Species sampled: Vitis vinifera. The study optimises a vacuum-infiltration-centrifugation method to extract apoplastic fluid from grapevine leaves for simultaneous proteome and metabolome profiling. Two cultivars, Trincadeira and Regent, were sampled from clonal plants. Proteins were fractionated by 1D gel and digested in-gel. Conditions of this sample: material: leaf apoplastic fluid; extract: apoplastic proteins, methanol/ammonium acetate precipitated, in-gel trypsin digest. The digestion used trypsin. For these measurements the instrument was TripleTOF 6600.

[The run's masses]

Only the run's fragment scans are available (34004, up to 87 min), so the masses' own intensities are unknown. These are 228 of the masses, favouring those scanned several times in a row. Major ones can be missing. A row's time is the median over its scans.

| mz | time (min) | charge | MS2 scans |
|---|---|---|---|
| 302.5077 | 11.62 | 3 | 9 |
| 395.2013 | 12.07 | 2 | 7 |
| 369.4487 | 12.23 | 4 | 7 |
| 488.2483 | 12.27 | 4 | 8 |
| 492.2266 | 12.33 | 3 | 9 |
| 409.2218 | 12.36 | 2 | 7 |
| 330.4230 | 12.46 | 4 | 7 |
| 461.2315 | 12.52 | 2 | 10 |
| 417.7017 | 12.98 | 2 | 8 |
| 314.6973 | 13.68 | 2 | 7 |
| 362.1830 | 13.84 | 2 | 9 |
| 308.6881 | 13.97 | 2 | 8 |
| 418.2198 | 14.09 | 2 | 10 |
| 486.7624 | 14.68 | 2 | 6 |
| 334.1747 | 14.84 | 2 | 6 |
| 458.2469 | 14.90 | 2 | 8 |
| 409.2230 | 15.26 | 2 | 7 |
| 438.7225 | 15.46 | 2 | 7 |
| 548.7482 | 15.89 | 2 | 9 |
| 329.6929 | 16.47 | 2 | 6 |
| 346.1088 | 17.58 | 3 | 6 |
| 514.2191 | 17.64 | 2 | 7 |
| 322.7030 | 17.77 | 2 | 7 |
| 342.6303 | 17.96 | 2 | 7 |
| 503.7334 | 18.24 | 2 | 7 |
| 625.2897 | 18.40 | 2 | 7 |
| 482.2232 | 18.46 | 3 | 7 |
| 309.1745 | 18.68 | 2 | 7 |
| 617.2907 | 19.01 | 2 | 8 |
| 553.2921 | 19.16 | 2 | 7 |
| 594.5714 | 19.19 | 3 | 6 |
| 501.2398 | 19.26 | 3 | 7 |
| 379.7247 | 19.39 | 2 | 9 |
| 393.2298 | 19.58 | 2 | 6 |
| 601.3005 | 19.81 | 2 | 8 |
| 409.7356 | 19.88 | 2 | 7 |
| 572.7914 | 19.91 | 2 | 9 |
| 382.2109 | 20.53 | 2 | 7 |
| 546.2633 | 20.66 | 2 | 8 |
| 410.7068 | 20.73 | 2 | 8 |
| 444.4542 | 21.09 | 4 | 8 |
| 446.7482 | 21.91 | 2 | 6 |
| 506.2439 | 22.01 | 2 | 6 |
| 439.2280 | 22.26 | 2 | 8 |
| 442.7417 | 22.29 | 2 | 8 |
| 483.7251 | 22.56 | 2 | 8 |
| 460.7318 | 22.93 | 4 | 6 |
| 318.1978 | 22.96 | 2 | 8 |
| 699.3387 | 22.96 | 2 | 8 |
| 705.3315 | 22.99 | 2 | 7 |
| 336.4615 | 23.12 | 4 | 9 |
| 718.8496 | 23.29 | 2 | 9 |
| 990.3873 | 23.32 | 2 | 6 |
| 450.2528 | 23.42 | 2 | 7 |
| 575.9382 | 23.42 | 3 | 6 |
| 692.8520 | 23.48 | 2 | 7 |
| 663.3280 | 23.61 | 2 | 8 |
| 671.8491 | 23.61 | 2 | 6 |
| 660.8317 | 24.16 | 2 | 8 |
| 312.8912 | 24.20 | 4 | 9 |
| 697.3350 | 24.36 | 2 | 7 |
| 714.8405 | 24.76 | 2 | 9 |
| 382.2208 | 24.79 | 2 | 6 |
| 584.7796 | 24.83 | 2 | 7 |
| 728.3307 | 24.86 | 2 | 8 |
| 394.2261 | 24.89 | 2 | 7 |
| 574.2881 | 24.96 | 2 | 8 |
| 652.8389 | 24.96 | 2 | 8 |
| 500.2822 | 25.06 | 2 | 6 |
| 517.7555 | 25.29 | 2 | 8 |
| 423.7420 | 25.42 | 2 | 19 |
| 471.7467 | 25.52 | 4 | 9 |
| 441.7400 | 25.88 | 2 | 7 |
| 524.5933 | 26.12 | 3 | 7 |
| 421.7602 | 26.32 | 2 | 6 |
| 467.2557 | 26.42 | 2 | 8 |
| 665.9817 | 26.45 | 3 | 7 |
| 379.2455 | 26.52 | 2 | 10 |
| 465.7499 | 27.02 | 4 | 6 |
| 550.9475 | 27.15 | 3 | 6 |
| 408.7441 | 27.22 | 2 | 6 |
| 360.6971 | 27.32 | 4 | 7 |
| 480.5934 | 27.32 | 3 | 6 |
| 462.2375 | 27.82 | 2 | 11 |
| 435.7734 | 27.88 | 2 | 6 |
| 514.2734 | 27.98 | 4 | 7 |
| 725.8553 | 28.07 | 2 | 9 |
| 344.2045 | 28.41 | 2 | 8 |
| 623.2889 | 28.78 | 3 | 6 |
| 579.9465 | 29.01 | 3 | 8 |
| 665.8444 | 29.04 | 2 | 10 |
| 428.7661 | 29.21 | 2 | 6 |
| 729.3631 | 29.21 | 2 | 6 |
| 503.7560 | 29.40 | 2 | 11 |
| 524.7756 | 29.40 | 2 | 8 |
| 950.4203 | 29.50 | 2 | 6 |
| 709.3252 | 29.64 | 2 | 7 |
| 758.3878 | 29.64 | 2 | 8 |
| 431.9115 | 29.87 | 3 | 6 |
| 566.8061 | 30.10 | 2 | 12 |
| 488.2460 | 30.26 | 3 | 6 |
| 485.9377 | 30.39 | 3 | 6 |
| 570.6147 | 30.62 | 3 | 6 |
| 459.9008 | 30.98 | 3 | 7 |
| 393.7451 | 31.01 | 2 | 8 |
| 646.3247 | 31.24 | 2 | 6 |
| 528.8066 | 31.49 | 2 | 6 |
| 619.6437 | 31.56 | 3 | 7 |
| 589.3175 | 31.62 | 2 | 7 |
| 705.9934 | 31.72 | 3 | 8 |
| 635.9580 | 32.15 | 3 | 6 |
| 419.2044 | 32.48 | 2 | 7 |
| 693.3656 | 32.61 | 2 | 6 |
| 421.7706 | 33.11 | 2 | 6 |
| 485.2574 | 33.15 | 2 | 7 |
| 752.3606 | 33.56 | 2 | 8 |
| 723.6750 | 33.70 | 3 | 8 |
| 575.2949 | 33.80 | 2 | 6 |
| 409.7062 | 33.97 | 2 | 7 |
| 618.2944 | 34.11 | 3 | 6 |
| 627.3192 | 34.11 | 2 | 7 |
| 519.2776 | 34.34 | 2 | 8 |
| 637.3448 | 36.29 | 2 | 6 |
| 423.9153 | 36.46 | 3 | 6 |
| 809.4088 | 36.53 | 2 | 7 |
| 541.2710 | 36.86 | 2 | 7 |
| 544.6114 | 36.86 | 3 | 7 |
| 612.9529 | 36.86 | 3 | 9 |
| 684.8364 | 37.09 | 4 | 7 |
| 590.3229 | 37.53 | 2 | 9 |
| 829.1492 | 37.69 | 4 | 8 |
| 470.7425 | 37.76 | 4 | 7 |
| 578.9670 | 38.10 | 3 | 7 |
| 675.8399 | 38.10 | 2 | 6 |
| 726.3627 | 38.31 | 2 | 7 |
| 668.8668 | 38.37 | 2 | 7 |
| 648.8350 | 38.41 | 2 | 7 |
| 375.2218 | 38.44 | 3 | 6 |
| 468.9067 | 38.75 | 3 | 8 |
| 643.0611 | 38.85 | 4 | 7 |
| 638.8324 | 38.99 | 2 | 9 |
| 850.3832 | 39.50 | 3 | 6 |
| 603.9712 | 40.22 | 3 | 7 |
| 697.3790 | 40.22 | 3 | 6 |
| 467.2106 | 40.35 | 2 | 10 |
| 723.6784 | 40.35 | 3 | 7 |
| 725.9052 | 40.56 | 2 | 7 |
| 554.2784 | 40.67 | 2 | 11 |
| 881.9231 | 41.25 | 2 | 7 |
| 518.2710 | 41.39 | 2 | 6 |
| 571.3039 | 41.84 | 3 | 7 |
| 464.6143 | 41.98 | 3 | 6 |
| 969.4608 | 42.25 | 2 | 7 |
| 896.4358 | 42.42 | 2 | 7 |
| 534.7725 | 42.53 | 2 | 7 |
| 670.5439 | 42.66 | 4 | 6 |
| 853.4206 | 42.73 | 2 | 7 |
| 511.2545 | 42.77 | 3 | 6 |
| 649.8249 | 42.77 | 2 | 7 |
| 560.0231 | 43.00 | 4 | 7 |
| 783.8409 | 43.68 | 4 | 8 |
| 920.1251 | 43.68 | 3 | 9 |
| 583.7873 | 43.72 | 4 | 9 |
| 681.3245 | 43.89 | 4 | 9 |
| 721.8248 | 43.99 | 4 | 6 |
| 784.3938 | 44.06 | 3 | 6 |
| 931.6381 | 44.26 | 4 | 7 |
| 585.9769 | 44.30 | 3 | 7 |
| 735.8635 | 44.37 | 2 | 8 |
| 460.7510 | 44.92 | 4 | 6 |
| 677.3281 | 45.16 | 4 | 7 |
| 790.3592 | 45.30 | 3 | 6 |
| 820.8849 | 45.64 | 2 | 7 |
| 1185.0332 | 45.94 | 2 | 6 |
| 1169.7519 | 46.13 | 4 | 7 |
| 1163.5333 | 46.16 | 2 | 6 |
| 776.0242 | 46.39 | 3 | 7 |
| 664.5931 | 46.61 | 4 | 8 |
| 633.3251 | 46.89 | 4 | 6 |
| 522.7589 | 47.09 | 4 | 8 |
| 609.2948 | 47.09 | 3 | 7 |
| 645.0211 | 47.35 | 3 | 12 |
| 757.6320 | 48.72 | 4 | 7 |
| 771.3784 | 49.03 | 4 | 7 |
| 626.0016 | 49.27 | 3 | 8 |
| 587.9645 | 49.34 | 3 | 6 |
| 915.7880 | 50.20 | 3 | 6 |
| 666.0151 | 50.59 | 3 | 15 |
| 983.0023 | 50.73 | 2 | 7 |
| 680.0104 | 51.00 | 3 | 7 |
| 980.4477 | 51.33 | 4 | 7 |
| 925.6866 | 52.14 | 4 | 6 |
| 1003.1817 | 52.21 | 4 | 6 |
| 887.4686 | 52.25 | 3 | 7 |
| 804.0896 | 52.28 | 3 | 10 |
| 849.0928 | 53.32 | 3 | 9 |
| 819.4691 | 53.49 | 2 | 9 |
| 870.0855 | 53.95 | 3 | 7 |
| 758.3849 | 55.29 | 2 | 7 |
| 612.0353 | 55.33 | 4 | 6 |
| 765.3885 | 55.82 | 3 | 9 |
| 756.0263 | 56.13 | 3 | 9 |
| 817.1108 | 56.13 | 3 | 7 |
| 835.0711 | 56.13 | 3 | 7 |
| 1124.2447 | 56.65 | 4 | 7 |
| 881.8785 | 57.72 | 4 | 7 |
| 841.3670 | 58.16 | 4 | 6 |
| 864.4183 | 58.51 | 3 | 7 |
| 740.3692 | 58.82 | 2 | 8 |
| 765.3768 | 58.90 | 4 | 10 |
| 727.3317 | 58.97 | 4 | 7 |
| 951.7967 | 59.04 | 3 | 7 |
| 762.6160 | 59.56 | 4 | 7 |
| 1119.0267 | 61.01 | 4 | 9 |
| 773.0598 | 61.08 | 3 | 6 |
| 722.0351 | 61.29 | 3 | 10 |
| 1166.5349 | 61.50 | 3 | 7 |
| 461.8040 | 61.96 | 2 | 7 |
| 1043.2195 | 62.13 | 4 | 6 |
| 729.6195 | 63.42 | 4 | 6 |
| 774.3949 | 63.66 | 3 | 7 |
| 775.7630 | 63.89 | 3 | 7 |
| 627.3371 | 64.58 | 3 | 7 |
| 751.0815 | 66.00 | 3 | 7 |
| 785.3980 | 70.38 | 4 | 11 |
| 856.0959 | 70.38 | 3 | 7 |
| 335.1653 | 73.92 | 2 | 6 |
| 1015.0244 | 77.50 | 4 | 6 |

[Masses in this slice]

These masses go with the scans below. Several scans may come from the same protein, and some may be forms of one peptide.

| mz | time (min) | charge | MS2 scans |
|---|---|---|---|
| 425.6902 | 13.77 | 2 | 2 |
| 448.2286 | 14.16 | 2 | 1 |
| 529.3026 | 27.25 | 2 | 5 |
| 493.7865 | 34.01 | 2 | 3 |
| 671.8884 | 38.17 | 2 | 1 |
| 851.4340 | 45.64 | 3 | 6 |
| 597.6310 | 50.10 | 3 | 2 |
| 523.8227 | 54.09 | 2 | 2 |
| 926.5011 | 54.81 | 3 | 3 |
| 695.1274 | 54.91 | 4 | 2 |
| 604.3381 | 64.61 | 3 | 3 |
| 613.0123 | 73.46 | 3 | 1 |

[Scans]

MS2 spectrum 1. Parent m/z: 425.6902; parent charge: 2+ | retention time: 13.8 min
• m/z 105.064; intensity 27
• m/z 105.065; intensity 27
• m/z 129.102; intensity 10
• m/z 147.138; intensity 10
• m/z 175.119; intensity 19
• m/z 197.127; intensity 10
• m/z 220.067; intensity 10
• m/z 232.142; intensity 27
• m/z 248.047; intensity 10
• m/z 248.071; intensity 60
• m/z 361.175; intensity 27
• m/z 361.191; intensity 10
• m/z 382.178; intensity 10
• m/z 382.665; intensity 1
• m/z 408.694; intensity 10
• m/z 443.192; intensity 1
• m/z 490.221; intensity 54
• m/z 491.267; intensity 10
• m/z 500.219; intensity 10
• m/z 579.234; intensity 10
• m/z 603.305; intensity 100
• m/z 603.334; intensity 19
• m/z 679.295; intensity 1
Top candidate: SC[Carbamidomethyl]IEEGR (99%)
What each peak is: 603.305 is y5; 248.071 is b2; 490.221 is y4; 232.142 is y2; 175.119 is y1; 361.191 is y3; 382.178 is y6^2+

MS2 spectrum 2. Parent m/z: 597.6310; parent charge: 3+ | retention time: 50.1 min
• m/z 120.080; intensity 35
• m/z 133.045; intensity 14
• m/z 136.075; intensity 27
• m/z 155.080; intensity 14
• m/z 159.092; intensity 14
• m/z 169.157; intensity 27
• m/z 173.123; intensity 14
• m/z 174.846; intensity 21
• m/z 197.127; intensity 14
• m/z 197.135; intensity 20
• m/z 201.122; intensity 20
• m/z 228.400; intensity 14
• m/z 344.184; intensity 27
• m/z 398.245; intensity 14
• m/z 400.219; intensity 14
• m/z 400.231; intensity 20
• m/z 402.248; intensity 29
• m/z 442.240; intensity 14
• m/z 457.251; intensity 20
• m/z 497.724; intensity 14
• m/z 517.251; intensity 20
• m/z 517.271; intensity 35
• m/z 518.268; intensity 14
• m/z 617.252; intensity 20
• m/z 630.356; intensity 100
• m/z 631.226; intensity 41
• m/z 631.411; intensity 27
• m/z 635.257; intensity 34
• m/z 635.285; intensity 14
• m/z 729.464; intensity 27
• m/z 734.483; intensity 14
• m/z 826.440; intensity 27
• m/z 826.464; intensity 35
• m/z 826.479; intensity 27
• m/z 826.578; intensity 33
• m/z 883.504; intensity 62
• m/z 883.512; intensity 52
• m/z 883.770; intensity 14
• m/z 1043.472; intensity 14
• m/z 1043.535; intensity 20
Top candidate: IDDFGSLC[Carbamidomethyl]GPVLDQVR (90%)
What each peak is: 630.356 is y5; 883.504 is y8; 517.271 is y4; 120.080 is imm F; 635.257 is b6; 402.248 is y3; 826.479 is y7; 201.122 is a2; 617.252 is b6-H2O; 1043.535 is y9; 133.045 is imm C(cam); 442.240 is y8^2+; 518.268 is y4 M+1

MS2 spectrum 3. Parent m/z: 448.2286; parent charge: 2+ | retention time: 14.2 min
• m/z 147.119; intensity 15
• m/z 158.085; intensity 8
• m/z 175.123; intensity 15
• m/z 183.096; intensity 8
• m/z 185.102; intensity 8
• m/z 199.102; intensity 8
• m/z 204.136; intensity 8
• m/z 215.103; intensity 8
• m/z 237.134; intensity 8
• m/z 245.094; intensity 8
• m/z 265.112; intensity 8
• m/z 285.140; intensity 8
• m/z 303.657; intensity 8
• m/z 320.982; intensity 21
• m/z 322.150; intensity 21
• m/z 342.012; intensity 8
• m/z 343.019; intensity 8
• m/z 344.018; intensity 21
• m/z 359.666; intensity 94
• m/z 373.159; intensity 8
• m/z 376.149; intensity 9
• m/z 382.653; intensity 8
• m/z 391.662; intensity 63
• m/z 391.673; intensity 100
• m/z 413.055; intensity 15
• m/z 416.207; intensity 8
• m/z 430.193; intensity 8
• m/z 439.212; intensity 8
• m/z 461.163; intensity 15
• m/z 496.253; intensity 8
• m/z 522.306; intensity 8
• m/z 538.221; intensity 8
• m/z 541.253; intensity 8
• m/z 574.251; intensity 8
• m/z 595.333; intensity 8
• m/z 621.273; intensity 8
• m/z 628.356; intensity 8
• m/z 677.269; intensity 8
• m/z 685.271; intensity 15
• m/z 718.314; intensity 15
Top candidate: unknown

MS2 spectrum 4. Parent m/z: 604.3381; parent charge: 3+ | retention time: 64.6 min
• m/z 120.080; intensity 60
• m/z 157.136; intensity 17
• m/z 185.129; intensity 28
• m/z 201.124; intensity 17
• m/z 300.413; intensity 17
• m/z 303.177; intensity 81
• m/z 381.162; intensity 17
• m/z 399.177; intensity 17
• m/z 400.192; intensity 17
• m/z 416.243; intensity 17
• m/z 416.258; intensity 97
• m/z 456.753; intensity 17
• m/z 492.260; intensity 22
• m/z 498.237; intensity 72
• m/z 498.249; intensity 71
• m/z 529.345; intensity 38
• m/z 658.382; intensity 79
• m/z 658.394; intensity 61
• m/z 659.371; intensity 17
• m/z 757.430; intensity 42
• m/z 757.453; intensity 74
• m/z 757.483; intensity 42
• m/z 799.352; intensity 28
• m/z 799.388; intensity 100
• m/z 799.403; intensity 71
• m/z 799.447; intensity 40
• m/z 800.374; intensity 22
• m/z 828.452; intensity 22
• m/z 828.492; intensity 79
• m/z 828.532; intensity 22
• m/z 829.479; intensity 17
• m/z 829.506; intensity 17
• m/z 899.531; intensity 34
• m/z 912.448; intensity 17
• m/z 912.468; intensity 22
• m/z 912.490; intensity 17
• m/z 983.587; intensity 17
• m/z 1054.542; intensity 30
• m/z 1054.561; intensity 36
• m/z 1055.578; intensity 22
Top candidate: HFNVPFGLAAVELLAGR (99%)
What each peak is: 799.388 is b7; 416.258 is y4; 303.177 is y3; 828.492 is y8; 757.453 is y7; 498.249 is b4; 658.394 is y6; 120.080 is imm F; 529.345 is y5; 899.531 is y9; 1054.542 is b10; 185.129 is internal LA; 492.260 is b9^2+; 828.452 is y16-H2O^2+; 912.468 is b8; 157.136 is internal LA-CO; 381.162 is b3-H2O; 399.177 is b3; 400.192 is b7^2+; 829.506 is y8 M+1

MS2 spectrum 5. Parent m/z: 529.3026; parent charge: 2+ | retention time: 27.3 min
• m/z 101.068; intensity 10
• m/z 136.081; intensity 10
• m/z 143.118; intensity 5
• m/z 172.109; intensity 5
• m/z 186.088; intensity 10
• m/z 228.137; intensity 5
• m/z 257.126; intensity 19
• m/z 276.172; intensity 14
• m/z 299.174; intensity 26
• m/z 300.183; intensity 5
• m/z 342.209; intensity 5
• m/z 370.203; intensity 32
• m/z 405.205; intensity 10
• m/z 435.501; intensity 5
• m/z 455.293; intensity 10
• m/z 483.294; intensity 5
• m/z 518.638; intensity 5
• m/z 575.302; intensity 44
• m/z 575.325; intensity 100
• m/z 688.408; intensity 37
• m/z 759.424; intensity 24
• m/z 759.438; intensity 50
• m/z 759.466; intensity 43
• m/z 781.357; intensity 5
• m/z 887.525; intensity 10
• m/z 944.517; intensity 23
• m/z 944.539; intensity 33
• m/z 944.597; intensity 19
Top candidate: IGQAIGIETR (99%)
What each peak is: 575.325 is y5; 759.438 is y7; 688.408 is y6; 370.203 is b4; 299.174 is b3; 944.517 is y9; 257.126 is internal GQA; 276.172 is y2; 186.088 is internal GQ; 405.205 is y3; 455.293 is a5; 887.525 is y8; 143.118 is a2; 300.183 is b3 M+1; 483.294 is b5

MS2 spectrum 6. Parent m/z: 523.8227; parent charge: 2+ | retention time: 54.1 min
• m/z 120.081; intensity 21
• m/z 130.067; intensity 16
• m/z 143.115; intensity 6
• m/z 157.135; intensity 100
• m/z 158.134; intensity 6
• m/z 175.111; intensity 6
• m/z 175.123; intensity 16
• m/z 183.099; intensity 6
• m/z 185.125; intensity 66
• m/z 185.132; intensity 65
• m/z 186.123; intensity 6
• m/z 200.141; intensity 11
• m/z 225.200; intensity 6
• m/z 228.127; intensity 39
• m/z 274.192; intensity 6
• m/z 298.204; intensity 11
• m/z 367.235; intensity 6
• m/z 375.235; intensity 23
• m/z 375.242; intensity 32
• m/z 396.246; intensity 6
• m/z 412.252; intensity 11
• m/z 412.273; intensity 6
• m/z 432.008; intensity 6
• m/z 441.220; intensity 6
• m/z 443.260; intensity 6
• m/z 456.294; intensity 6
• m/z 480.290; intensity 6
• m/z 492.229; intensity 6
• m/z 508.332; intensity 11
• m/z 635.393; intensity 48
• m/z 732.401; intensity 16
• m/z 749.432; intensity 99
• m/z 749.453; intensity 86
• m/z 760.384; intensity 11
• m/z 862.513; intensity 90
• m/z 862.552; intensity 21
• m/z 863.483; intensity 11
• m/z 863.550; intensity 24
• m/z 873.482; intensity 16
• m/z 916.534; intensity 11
Top candidate: ALLNLFTVR (90%)
What each peak is: 157.135 is a2; 749.432 is y6; 862.513 is y7; 185.125 is b2; 635.393 is y5; 375.235 is y3; 120.081 is imm F; 175.123 is y1; 732.401 is y6-NH3; 298.204 is b3; 412.252 is b4; 508.332 is b5-NH3; 274.192 is y2

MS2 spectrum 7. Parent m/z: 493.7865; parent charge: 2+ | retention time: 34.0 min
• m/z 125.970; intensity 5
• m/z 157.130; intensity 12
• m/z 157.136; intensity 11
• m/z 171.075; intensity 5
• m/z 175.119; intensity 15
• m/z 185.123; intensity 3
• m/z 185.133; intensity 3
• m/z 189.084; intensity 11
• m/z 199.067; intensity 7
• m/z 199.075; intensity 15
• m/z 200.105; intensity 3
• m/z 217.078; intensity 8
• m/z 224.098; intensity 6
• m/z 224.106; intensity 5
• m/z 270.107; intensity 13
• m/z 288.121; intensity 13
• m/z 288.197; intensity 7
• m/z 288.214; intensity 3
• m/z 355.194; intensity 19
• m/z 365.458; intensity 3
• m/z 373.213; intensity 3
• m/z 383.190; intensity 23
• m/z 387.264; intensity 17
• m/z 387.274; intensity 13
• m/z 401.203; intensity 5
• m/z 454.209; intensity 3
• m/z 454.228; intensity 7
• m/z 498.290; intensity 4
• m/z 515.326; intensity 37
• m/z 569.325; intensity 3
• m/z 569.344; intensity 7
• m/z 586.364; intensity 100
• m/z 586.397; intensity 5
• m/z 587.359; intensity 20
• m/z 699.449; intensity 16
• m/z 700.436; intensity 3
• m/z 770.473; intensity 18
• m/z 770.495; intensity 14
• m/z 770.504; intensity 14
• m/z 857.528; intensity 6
Top candidate: ESAIAQVLR (99%)
What each peak is: 586.364 is y5; 515.326 is y4; 383.190 is b4-H2O; 587.359 is y5 M+1; 699.449 is y6; 175.119 is y1; 199.075 is b2-H2O; 770.495 is y7; 270.107 is b3-H2O; 288.121 is b3; 387.274 is y3; 189.084 is a2; 217.078 is b2; 454.228 is b5-H2O; 288.197 is y2; 569.344 is y5-NH3; 857.528 is y8; 401.203 is b4; 498.290 is y4-NH3; 200.105 is internal AQ; 373.213 is a4

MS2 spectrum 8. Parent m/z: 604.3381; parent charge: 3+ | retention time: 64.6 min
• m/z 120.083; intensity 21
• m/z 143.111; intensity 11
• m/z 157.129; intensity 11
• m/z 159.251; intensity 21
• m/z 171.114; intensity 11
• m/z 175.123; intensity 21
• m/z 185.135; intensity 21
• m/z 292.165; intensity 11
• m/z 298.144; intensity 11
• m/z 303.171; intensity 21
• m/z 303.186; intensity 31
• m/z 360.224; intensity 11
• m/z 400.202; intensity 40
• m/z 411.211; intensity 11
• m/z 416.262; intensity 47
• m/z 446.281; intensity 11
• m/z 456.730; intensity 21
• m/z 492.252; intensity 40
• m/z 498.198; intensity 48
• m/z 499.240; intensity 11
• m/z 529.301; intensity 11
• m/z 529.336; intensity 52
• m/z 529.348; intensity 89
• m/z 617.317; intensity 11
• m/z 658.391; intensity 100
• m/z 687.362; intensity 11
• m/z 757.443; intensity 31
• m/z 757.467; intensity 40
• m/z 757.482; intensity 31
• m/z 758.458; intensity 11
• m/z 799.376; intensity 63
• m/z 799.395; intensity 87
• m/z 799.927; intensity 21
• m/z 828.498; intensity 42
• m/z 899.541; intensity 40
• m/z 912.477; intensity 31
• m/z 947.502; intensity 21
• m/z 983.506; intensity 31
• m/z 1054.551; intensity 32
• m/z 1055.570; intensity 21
The same precursor as scan 4 and at about the same time. Shared peaks include that scan's b10, y3, y4, y5, y6, y7, y8 and y9.
Top candidate: HFNVPFGLAAVELLAGR (99%)
What each peak is: 658.391 is y6; 529.348 is y5; 799.395 is b7; 416.262 is y4; 828.498 is y8; 400.202 is b7^2+; 492.252 is b9^2+; 757.467 is y7; 899.541 is y9; 1054.551 is b10; 912.477 is b8; 983.506 is b9; 120.083 is imm F; 175.123 is y1; 303.171 is y3; 456.730 is b8^2+; 1055.570 is b10 M+1; 171.114 is internal GL; 298.144 is b5^2+; 758.458 is y7 M+1

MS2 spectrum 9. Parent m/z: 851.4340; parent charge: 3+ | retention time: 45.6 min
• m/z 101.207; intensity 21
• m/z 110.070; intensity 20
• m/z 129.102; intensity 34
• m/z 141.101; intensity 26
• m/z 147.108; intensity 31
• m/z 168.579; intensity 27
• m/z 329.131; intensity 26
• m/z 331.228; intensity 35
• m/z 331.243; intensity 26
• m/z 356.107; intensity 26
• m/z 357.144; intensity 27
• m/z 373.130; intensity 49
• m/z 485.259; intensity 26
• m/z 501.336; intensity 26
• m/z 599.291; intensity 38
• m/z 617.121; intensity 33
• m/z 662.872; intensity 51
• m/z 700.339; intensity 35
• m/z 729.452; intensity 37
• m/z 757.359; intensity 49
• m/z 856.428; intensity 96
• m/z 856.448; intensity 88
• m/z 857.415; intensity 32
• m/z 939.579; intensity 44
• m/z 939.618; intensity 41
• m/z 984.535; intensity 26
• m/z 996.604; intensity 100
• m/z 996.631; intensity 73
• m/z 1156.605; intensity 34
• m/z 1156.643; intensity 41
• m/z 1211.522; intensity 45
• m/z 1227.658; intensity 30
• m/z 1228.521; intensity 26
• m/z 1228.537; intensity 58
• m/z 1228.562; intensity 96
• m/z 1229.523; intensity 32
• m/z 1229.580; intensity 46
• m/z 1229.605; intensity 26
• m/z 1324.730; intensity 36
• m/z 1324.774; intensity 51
Top candidate: VTFHNTGVQEDPAC[Carbamidomethyl]GPLLDAVAIK (99%)
What each peak is: 996.604 is y10; 1228.562 is b11; 856.428 is b8; 662.872 is y13^2+; 373.130 is internal QED; 757.359 is b7; 1229.580 is b11 M+1; 1211.522 is b11-NH3; 939.579 is y9; 1156.643 is y11; 599.291 is b5; 729.452 is y7; 1324.730 is y13; 331.228 is y3; 700.339 is b6; 129.102 is y1-H2O; 147.108 is y1; 1227.658 is y12; 329.131 is internal PAC[Carbamidomethyl]; 485.259 is b4; 501.336 is y5; 110.070 is imm H

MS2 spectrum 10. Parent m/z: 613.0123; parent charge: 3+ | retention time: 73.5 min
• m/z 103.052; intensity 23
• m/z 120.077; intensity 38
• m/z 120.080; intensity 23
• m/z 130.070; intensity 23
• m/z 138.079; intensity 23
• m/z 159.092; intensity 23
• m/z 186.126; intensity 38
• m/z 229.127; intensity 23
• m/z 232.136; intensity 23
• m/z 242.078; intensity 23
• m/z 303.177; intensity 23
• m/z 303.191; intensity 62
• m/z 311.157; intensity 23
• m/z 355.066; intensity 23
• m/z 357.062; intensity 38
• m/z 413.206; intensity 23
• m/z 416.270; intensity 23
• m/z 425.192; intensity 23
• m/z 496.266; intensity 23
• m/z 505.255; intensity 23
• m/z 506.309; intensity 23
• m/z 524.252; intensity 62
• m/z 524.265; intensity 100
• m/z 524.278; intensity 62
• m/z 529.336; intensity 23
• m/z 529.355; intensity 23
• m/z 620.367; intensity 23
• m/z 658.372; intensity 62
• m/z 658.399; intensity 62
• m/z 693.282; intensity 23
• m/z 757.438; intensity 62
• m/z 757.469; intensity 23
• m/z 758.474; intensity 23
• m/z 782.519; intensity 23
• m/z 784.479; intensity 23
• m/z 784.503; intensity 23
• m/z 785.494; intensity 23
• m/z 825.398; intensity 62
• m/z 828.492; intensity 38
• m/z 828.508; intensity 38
Relative to scan 4, the neutral mass is about 26.02 Da heavier. The peaks in common include scan 4's y3, y5, y6, y7 and y8. Moved by the same mass, divided by the ion's charge: that scan's b3 to 425.192, b4 to 524.265, b7 to 825.398, b7^2+ to 413.206.
Top candidate: [Delta:H(2)C(2)]-HFNVPFGLAAVELLAGR (80%)
What each peak is: 524.265 is b4; 658.399 is y6; 825.398 is b7; 828.492 is y8; 120.080 is imm F; 232.136 is y2; 303.177 is y3; 311.157 is b2; 413.206 is b7^2+; 416.270 is y4; 425.192 is b3; 496.266 is b9-H2O^2+; 505.255 is b9^2+; 529.355 is y5; 757.469 is y7

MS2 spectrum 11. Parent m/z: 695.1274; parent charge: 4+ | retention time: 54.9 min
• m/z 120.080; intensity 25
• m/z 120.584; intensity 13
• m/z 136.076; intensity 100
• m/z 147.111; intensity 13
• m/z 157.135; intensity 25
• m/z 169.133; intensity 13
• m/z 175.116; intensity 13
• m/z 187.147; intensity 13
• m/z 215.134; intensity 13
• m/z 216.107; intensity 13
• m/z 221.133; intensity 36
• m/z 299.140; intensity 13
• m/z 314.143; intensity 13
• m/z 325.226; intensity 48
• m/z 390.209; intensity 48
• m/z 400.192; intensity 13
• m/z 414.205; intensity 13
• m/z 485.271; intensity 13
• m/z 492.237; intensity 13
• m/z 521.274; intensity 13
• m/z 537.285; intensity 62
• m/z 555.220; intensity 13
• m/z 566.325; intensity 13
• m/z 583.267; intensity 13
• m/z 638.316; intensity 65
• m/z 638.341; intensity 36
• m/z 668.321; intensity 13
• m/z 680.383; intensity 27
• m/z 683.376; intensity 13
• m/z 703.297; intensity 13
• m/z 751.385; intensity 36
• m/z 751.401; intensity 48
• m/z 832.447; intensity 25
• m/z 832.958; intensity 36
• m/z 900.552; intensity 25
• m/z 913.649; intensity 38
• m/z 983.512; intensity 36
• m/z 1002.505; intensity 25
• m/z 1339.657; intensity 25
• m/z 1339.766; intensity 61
Top candidate: LGNEASISQTIPVKPGSLYALTFGASR (90%)
What each peak is: 136.076 is imm Y; 638.316 is y6; 537.285 is y5; 390.209 is y4; 751.401 is y7; 832.958 is y16^2+ M+1; 983.512 is b10-H2O; 120.080 is imm F; 832.447 is y16^2+; 1339.657 is y13; 175.116 is y1; 215.134 is internal TI; 414.205 is b4; 555.220 is b6-NH3; 566.325 is internal PVKPGS; 668.321 is b7-NH3

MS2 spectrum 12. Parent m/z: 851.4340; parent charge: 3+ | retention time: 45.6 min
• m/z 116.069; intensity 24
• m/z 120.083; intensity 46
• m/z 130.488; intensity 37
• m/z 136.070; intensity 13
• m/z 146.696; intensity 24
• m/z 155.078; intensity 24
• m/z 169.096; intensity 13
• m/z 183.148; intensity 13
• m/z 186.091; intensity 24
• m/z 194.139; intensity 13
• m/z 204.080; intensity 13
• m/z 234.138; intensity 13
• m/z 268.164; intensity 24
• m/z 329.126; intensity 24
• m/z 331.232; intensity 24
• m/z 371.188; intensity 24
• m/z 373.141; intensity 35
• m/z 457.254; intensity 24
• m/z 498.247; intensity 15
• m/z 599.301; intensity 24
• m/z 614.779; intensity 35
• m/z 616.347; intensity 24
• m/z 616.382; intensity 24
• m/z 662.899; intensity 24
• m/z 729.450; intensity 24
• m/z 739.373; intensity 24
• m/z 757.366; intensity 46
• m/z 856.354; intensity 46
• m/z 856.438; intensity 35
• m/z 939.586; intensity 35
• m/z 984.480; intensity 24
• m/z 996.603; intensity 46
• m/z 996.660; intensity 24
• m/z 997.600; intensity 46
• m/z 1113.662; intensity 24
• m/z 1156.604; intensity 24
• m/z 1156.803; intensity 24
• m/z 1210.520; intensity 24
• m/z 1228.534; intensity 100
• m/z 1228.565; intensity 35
Same precursor as scan 9 and at about the same time. Shared peaks include scan 9's b5, b7, b8, b11, y3, y7, y9 and y10.
Top candidate: VTFHNTGVQEDPAC[Carbamidomethyl]GPLLDAVAIK (90%)
What each peak is: 120.083 is imm F; 757.366 is b7; 996.603 is y10; 997.600 is y10 M+1; 373.141 is internal QED; 614.779 is b11^2+; 856.438 is b8; 939.586 is y9; 1228.565 is b11; 155.078 is internal GP; 268.164 is internal GPL; 329.126 is internal PAC[Carbamidomethyl]; 331.232 is y3; 599.301 is b5; 616.382 is y6; 729.450 is y7; 739.373 is b7-H2O; 984.480 is b9; 1156.604 is y11; 1210.520 is b11-H2O; 169.096 is internal PA

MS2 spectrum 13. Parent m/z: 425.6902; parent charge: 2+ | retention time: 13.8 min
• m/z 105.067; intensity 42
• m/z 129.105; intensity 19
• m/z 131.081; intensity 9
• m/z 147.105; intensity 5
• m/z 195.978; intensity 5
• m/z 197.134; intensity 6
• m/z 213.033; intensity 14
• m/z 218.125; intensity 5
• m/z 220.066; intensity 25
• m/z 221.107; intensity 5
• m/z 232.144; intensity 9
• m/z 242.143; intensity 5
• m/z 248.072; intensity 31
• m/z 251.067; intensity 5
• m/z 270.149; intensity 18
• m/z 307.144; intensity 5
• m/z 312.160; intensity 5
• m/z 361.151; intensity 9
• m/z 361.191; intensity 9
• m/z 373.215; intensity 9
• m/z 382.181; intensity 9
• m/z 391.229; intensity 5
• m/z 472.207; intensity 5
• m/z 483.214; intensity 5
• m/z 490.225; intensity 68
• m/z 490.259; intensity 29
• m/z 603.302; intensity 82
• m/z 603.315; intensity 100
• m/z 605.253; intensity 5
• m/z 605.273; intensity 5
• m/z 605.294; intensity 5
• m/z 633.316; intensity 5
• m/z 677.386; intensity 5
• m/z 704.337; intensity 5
Same precursor as scan 1 and at about the same time. Shared peaks include scan 1's b2, y2, y3, y4, y5 and y6^2+.
Top candidate: SC[Carbamidomethyl]IEEGR (99%)
What each peak is: 603.315 is y5; 490.225 is y4; 248.072 is b2; 220.066 is a2; 232.144 is y2; 361.151 is b3; 361.191 is y3; 382.181 is y6^2+; 472.207 is y4-H2O

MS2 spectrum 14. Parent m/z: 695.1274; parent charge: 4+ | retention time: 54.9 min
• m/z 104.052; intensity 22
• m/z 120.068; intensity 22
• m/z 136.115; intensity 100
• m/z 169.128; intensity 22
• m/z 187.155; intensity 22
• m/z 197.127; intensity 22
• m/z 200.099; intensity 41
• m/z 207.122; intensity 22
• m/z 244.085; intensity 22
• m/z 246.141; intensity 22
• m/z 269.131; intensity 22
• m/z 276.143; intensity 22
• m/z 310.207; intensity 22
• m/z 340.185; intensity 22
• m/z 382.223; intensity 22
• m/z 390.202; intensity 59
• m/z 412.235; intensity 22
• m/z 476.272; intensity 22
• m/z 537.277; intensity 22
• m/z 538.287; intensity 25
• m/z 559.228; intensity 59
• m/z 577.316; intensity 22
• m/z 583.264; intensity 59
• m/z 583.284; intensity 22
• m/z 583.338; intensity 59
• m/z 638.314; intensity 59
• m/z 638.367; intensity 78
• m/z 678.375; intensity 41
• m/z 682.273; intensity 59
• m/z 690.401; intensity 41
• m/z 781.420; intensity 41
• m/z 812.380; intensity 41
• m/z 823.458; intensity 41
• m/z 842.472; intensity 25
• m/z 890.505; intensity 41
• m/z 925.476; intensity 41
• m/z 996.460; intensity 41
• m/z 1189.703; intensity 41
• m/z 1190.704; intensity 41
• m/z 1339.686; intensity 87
Same precursor as scan 11 and at about the same time. The peaks in common include that scan's y4, y5, y6 and y13.
Top candidate: LGNEASISQTIPVKPGSLYALTFGASR (60%)
What each peak is: 1339.686 is y13; 390.202 is y4; 638.314 is y6; 823.458 is y16-H2O^2+; 537.277 is y5

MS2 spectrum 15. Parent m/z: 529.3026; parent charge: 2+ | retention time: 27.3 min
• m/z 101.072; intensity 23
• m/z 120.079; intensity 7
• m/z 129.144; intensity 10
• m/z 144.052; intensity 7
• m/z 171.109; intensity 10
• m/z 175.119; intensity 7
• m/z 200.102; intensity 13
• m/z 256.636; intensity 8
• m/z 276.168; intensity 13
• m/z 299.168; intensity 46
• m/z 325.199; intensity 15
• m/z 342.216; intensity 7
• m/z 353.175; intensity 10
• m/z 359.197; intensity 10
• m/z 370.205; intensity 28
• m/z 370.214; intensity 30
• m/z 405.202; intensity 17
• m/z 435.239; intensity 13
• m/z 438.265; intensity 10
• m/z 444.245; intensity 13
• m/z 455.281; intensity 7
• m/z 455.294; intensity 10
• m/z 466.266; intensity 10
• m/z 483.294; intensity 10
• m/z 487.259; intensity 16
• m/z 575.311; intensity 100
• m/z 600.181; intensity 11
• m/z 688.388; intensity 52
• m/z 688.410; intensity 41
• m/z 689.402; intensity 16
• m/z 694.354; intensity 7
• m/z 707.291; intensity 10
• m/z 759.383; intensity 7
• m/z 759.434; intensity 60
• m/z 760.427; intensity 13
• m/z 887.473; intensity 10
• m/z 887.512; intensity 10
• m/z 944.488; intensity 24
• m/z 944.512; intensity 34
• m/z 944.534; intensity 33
The same precursor as scan 5 and at about the same time. Shared peaks include scan 5's b4, b5, y2, y3, y5, y7, y8 and y9.
Top candidate: IGQAIGIETR (99%)
What each peak is: 575.311 is y5; 759.434 is y7; 688.388 is y6; 299.168 is b3; 944.512 is y9; 370.205 is b4; 101.072 is imm Q; 405.202 is y3; 689.402 is y6 M+1; 200.102 is internal QA; 276.168 is y2; 435.239 is y8-H2O^2+; 444.245 is y8^2+; 760.427 is y7 M+1; 171.109 is b2; 353.175 is b4-NH3; 455.294 is a5; 466.266 is b5-NH3; 483.294 is b5; 887.512 is y8; 175.119 is y1; 342.216 is a4

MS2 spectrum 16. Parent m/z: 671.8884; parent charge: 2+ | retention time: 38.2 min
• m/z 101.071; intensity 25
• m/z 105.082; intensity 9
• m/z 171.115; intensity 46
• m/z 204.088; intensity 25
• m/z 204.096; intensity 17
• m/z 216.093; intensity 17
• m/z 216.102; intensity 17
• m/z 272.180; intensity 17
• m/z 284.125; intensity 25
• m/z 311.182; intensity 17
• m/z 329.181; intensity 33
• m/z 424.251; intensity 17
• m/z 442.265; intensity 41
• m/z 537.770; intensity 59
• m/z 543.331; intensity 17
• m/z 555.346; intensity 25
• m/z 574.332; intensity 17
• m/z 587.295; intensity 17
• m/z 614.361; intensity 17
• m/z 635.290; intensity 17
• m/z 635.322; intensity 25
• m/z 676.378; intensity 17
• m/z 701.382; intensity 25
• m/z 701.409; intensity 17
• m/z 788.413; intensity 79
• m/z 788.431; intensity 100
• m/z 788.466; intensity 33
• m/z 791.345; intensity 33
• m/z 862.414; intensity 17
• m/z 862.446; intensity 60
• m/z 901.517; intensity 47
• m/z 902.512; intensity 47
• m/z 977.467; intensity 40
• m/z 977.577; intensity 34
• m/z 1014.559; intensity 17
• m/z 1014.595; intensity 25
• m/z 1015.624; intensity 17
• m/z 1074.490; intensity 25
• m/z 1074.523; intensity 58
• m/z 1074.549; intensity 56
Top candidate: ISQLISSAASIPR (99%)
What each peak is: 788.431 is y8; 901.517 is y9; 902.512 is y9 M+1; 442.265 is b4; 329.181 is b3; 101.071 is imm Q; 555.346 is b5; 701.382 is y7; 1014.595 is y10; 272.180 is y2; 311.182 is b3-H2O; 424.251 is b4-H2O; 543.331 is y5; 614.361 is y6

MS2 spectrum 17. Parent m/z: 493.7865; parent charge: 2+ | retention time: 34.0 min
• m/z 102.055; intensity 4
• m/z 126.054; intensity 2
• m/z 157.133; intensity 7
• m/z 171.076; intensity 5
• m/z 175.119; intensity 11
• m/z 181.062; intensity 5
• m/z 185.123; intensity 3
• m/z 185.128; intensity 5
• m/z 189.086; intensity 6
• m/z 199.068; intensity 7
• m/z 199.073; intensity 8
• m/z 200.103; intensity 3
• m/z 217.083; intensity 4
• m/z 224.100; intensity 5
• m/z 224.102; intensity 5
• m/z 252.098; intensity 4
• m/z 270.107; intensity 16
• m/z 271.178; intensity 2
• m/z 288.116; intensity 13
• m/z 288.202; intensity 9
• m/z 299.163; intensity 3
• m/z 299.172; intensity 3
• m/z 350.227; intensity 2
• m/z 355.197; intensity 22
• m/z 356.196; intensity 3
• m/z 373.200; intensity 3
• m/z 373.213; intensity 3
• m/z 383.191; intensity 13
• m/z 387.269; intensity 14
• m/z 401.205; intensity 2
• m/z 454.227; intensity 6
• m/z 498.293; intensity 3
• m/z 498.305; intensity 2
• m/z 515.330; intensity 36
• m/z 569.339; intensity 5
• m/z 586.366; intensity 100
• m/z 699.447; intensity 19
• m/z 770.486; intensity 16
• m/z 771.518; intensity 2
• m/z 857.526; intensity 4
The same precursor as scan 7 and at about the same time. The peaks in common include scan 7's y1, y2, y3, y4, y5, y6, y7 and y8.
Top candidate: ESAIAQVLR (99%)
What each peak is: 586.366 is y5; 515.330 is y4; 699.447 is y6; 270.107 is b3-H2O; 770.486 is y7; 387.269 is y3; 383.191 is b4-H2O; 288.116 is b3; 175.119 is y1; 288.202 is y2; 199.073 is b2-H2O; 157.133 is internal AI-CO; 454.227 is b5-H2O; 189.086 is a2; 569.339 is y5-NH3; 185.128 is internal AI; 857.526 is y8; 102.055 is a1; 217.083 is b2; 373.213 is a4; 299.172 is internal AQV; 200.103 is internal AQ; 498.305 is y4-NH3; 271.178 is y2-NH3; 401.205 is b4; 350.227 is y6^2+

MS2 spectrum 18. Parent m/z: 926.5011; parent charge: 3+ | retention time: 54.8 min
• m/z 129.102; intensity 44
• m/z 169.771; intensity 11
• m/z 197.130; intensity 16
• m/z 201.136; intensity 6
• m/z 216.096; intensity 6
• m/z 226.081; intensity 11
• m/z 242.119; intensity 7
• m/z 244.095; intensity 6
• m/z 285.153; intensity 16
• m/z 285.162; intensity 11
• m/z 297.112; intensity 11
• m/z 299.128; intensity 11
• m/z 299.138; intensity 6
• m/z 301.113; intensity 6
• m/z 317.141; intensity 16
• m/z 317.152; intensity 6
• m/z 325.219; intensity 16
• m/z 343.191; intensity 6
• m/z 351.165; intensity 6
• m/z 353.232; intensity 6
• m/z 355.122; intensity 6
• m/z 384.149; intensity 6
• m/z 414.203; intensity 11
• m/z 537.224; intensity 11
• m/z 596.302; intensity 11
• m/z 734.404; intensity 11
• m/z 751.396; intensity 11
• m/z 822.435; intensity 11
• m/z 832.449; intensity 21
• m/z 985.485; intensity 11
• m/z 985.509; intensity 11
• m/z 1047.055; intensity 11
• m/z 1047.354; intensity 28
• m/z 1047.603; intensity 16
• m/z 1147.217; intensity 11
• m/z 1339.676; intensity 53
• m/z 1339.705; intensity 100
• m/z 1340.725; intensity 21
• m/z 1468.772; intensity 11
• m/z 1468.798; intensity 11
The same neutral mass as scan 11, at another charge and at about the same time. Shared peaks include scan 11's b4, y7 and y16^2+.
Top candidate: LGNEASISQTIPVKPGSLYALTFGASR (90%)
What each peak is: 1339.705 is y13; 832.449 is y16^2+; 1340.725 is y13 M+1; 285.153 is b3; 317.141 is internal SQT; 325.219 is internal PVK; 299.128 is internal SQT-H2O; 414.203 is b4; 734.404 is y14^2+; 751.396 is y7; 822.435 is y8; 985.509 is y9; 1047.055 is y20^2+; 216.096 is internal GAS; 301.113 is internal GNE; 343.191 is internal QTI

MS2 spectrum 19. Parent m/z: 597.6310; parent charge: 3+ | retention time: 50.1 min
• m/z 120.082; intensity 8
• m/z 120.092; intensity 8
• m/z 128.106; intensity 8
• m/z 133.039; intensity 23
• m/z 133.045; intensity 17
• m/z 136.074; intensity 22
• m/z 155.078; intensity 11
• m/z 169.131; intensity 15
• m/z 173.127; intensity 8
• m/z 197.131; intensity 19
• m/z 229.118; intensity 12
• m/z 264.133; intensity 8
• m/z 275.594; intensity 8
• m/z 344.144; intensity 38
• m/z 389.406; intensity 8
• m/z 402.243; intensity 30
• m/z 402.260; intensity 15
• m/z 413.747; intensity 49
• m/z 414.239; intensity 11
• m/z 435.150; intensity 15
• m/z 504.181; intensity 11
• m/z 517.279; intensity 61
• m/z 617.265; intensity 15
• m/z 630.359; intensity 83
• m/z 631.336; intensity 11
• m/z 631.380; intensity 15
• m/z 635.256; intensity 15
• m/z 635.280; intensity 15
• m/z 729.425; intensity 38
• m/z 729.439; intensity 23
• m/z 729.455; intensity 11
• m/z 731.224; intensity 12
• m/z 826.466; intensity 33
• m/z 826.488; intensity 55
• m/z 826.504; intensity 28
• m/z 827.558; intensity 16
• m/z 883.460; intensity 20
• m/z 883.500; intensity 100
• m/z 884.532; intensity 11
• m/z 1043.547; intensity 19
Same precursor as scan 2 and at about the same time. The peaks in common include that scan's b6, y3, y4, y5, y7, y8 and y9.
Top candidate: IDDFGSLC[Carbamidomethyl]GPVLDQVR (99%)
What each peak is: 883.500 is y8; 630.359 is y5; 517.279 is y4; 826.488 is y7; 413.747 is y7^2+; 344.144 is b3; 729.425 is y6; 402.243 is y3; 197.131 is internal PV; 1043.547 is y9; 133.045 is imm C(cam); 169.131 is internal PV-CO; 435.150 is internal DDFG; 617.265 is b6-H2O; 635.256 is b6; 229.118 is b2; 155.078 is internal GP; 120.082 is imm F

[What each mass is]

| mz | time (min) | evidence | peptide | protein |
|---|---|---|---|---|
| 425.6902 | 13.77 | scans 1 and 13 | SC[Carbamidomethyl]IEEGR | Fibronectin type III-like domain-containing protein (F6H0V7) |
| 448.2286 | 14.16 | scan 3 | unlabelled | - |
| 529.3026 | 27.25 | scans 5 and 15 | IGQAIGIETR | Fibronectin type III-like domain-containing protein (F6H0V7) |
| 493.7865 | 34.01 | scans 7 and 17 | ESAIAQVLR | DUF642 domain-containing protein (A0ABY9D443) |
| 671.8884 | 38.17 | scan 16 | ISQLISSAASIPR | Fibronectin type III-like domain-containing protein (F6H0V7) |
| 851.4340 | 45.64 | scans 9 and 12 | VTFHNTGVQEDPAC[Carbamidomethyl]GPLLDAVAIK | DUF642 domain-containing protein (A0ABY9D443) |
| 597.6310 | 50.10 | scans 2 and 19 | IDDFGSLC[Carbamidomethyl]GPVLDQVR | DUF642 domain-containing protein (A0ABY9D443) |
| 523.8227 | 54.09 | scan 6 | ALLNLFTVR | Fibronectin type III-like domain-containing protein (F6H0V7) |
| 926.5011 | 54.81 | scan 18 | LGNEASISQTIPVKPGSLYALTFGASR | DUF642 domain-containing protein (A0ABY9D443) |
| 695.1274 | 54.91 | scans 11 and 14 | LGNEASISQTIPVKPGSLYALTFGASR | DUF642 domain-containing protein (A0ABY9D443) |
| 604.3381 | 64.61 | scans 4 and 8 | HFNVPFGLAAVELLAGR | DUF642 domain-containing protein (A0ABY9D443) |
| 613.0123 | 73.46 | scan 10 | [Delta:H(2)C(2)]-HFNVPFGLAAVELLAGR (uncertain) | DUF642 domain-containing protein (A0ABY9D443), if the peptide is right |

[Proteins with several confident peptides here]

- Scans 1, 5, 6, 13, 15 and 16: 4 peptides of Fibronectin type III-like domain-containing protein (VIT_18s0001g05160, F6H0V7). These scans cover residues 72-84, 136-145, 253-259 and 357-365 of its 774 residues.
- Scans 2, 4, 7, 8, 9, 11, 12, 17, 18 and 19: 5 peptides of DUF642 domain-containing protein (VitviT2T_020551, A0ABY9D443). These scans cover residues 89-115, 161-184, 247-272 and 346-361 of its 368 residues. Scans 10 and 14 may belong here too.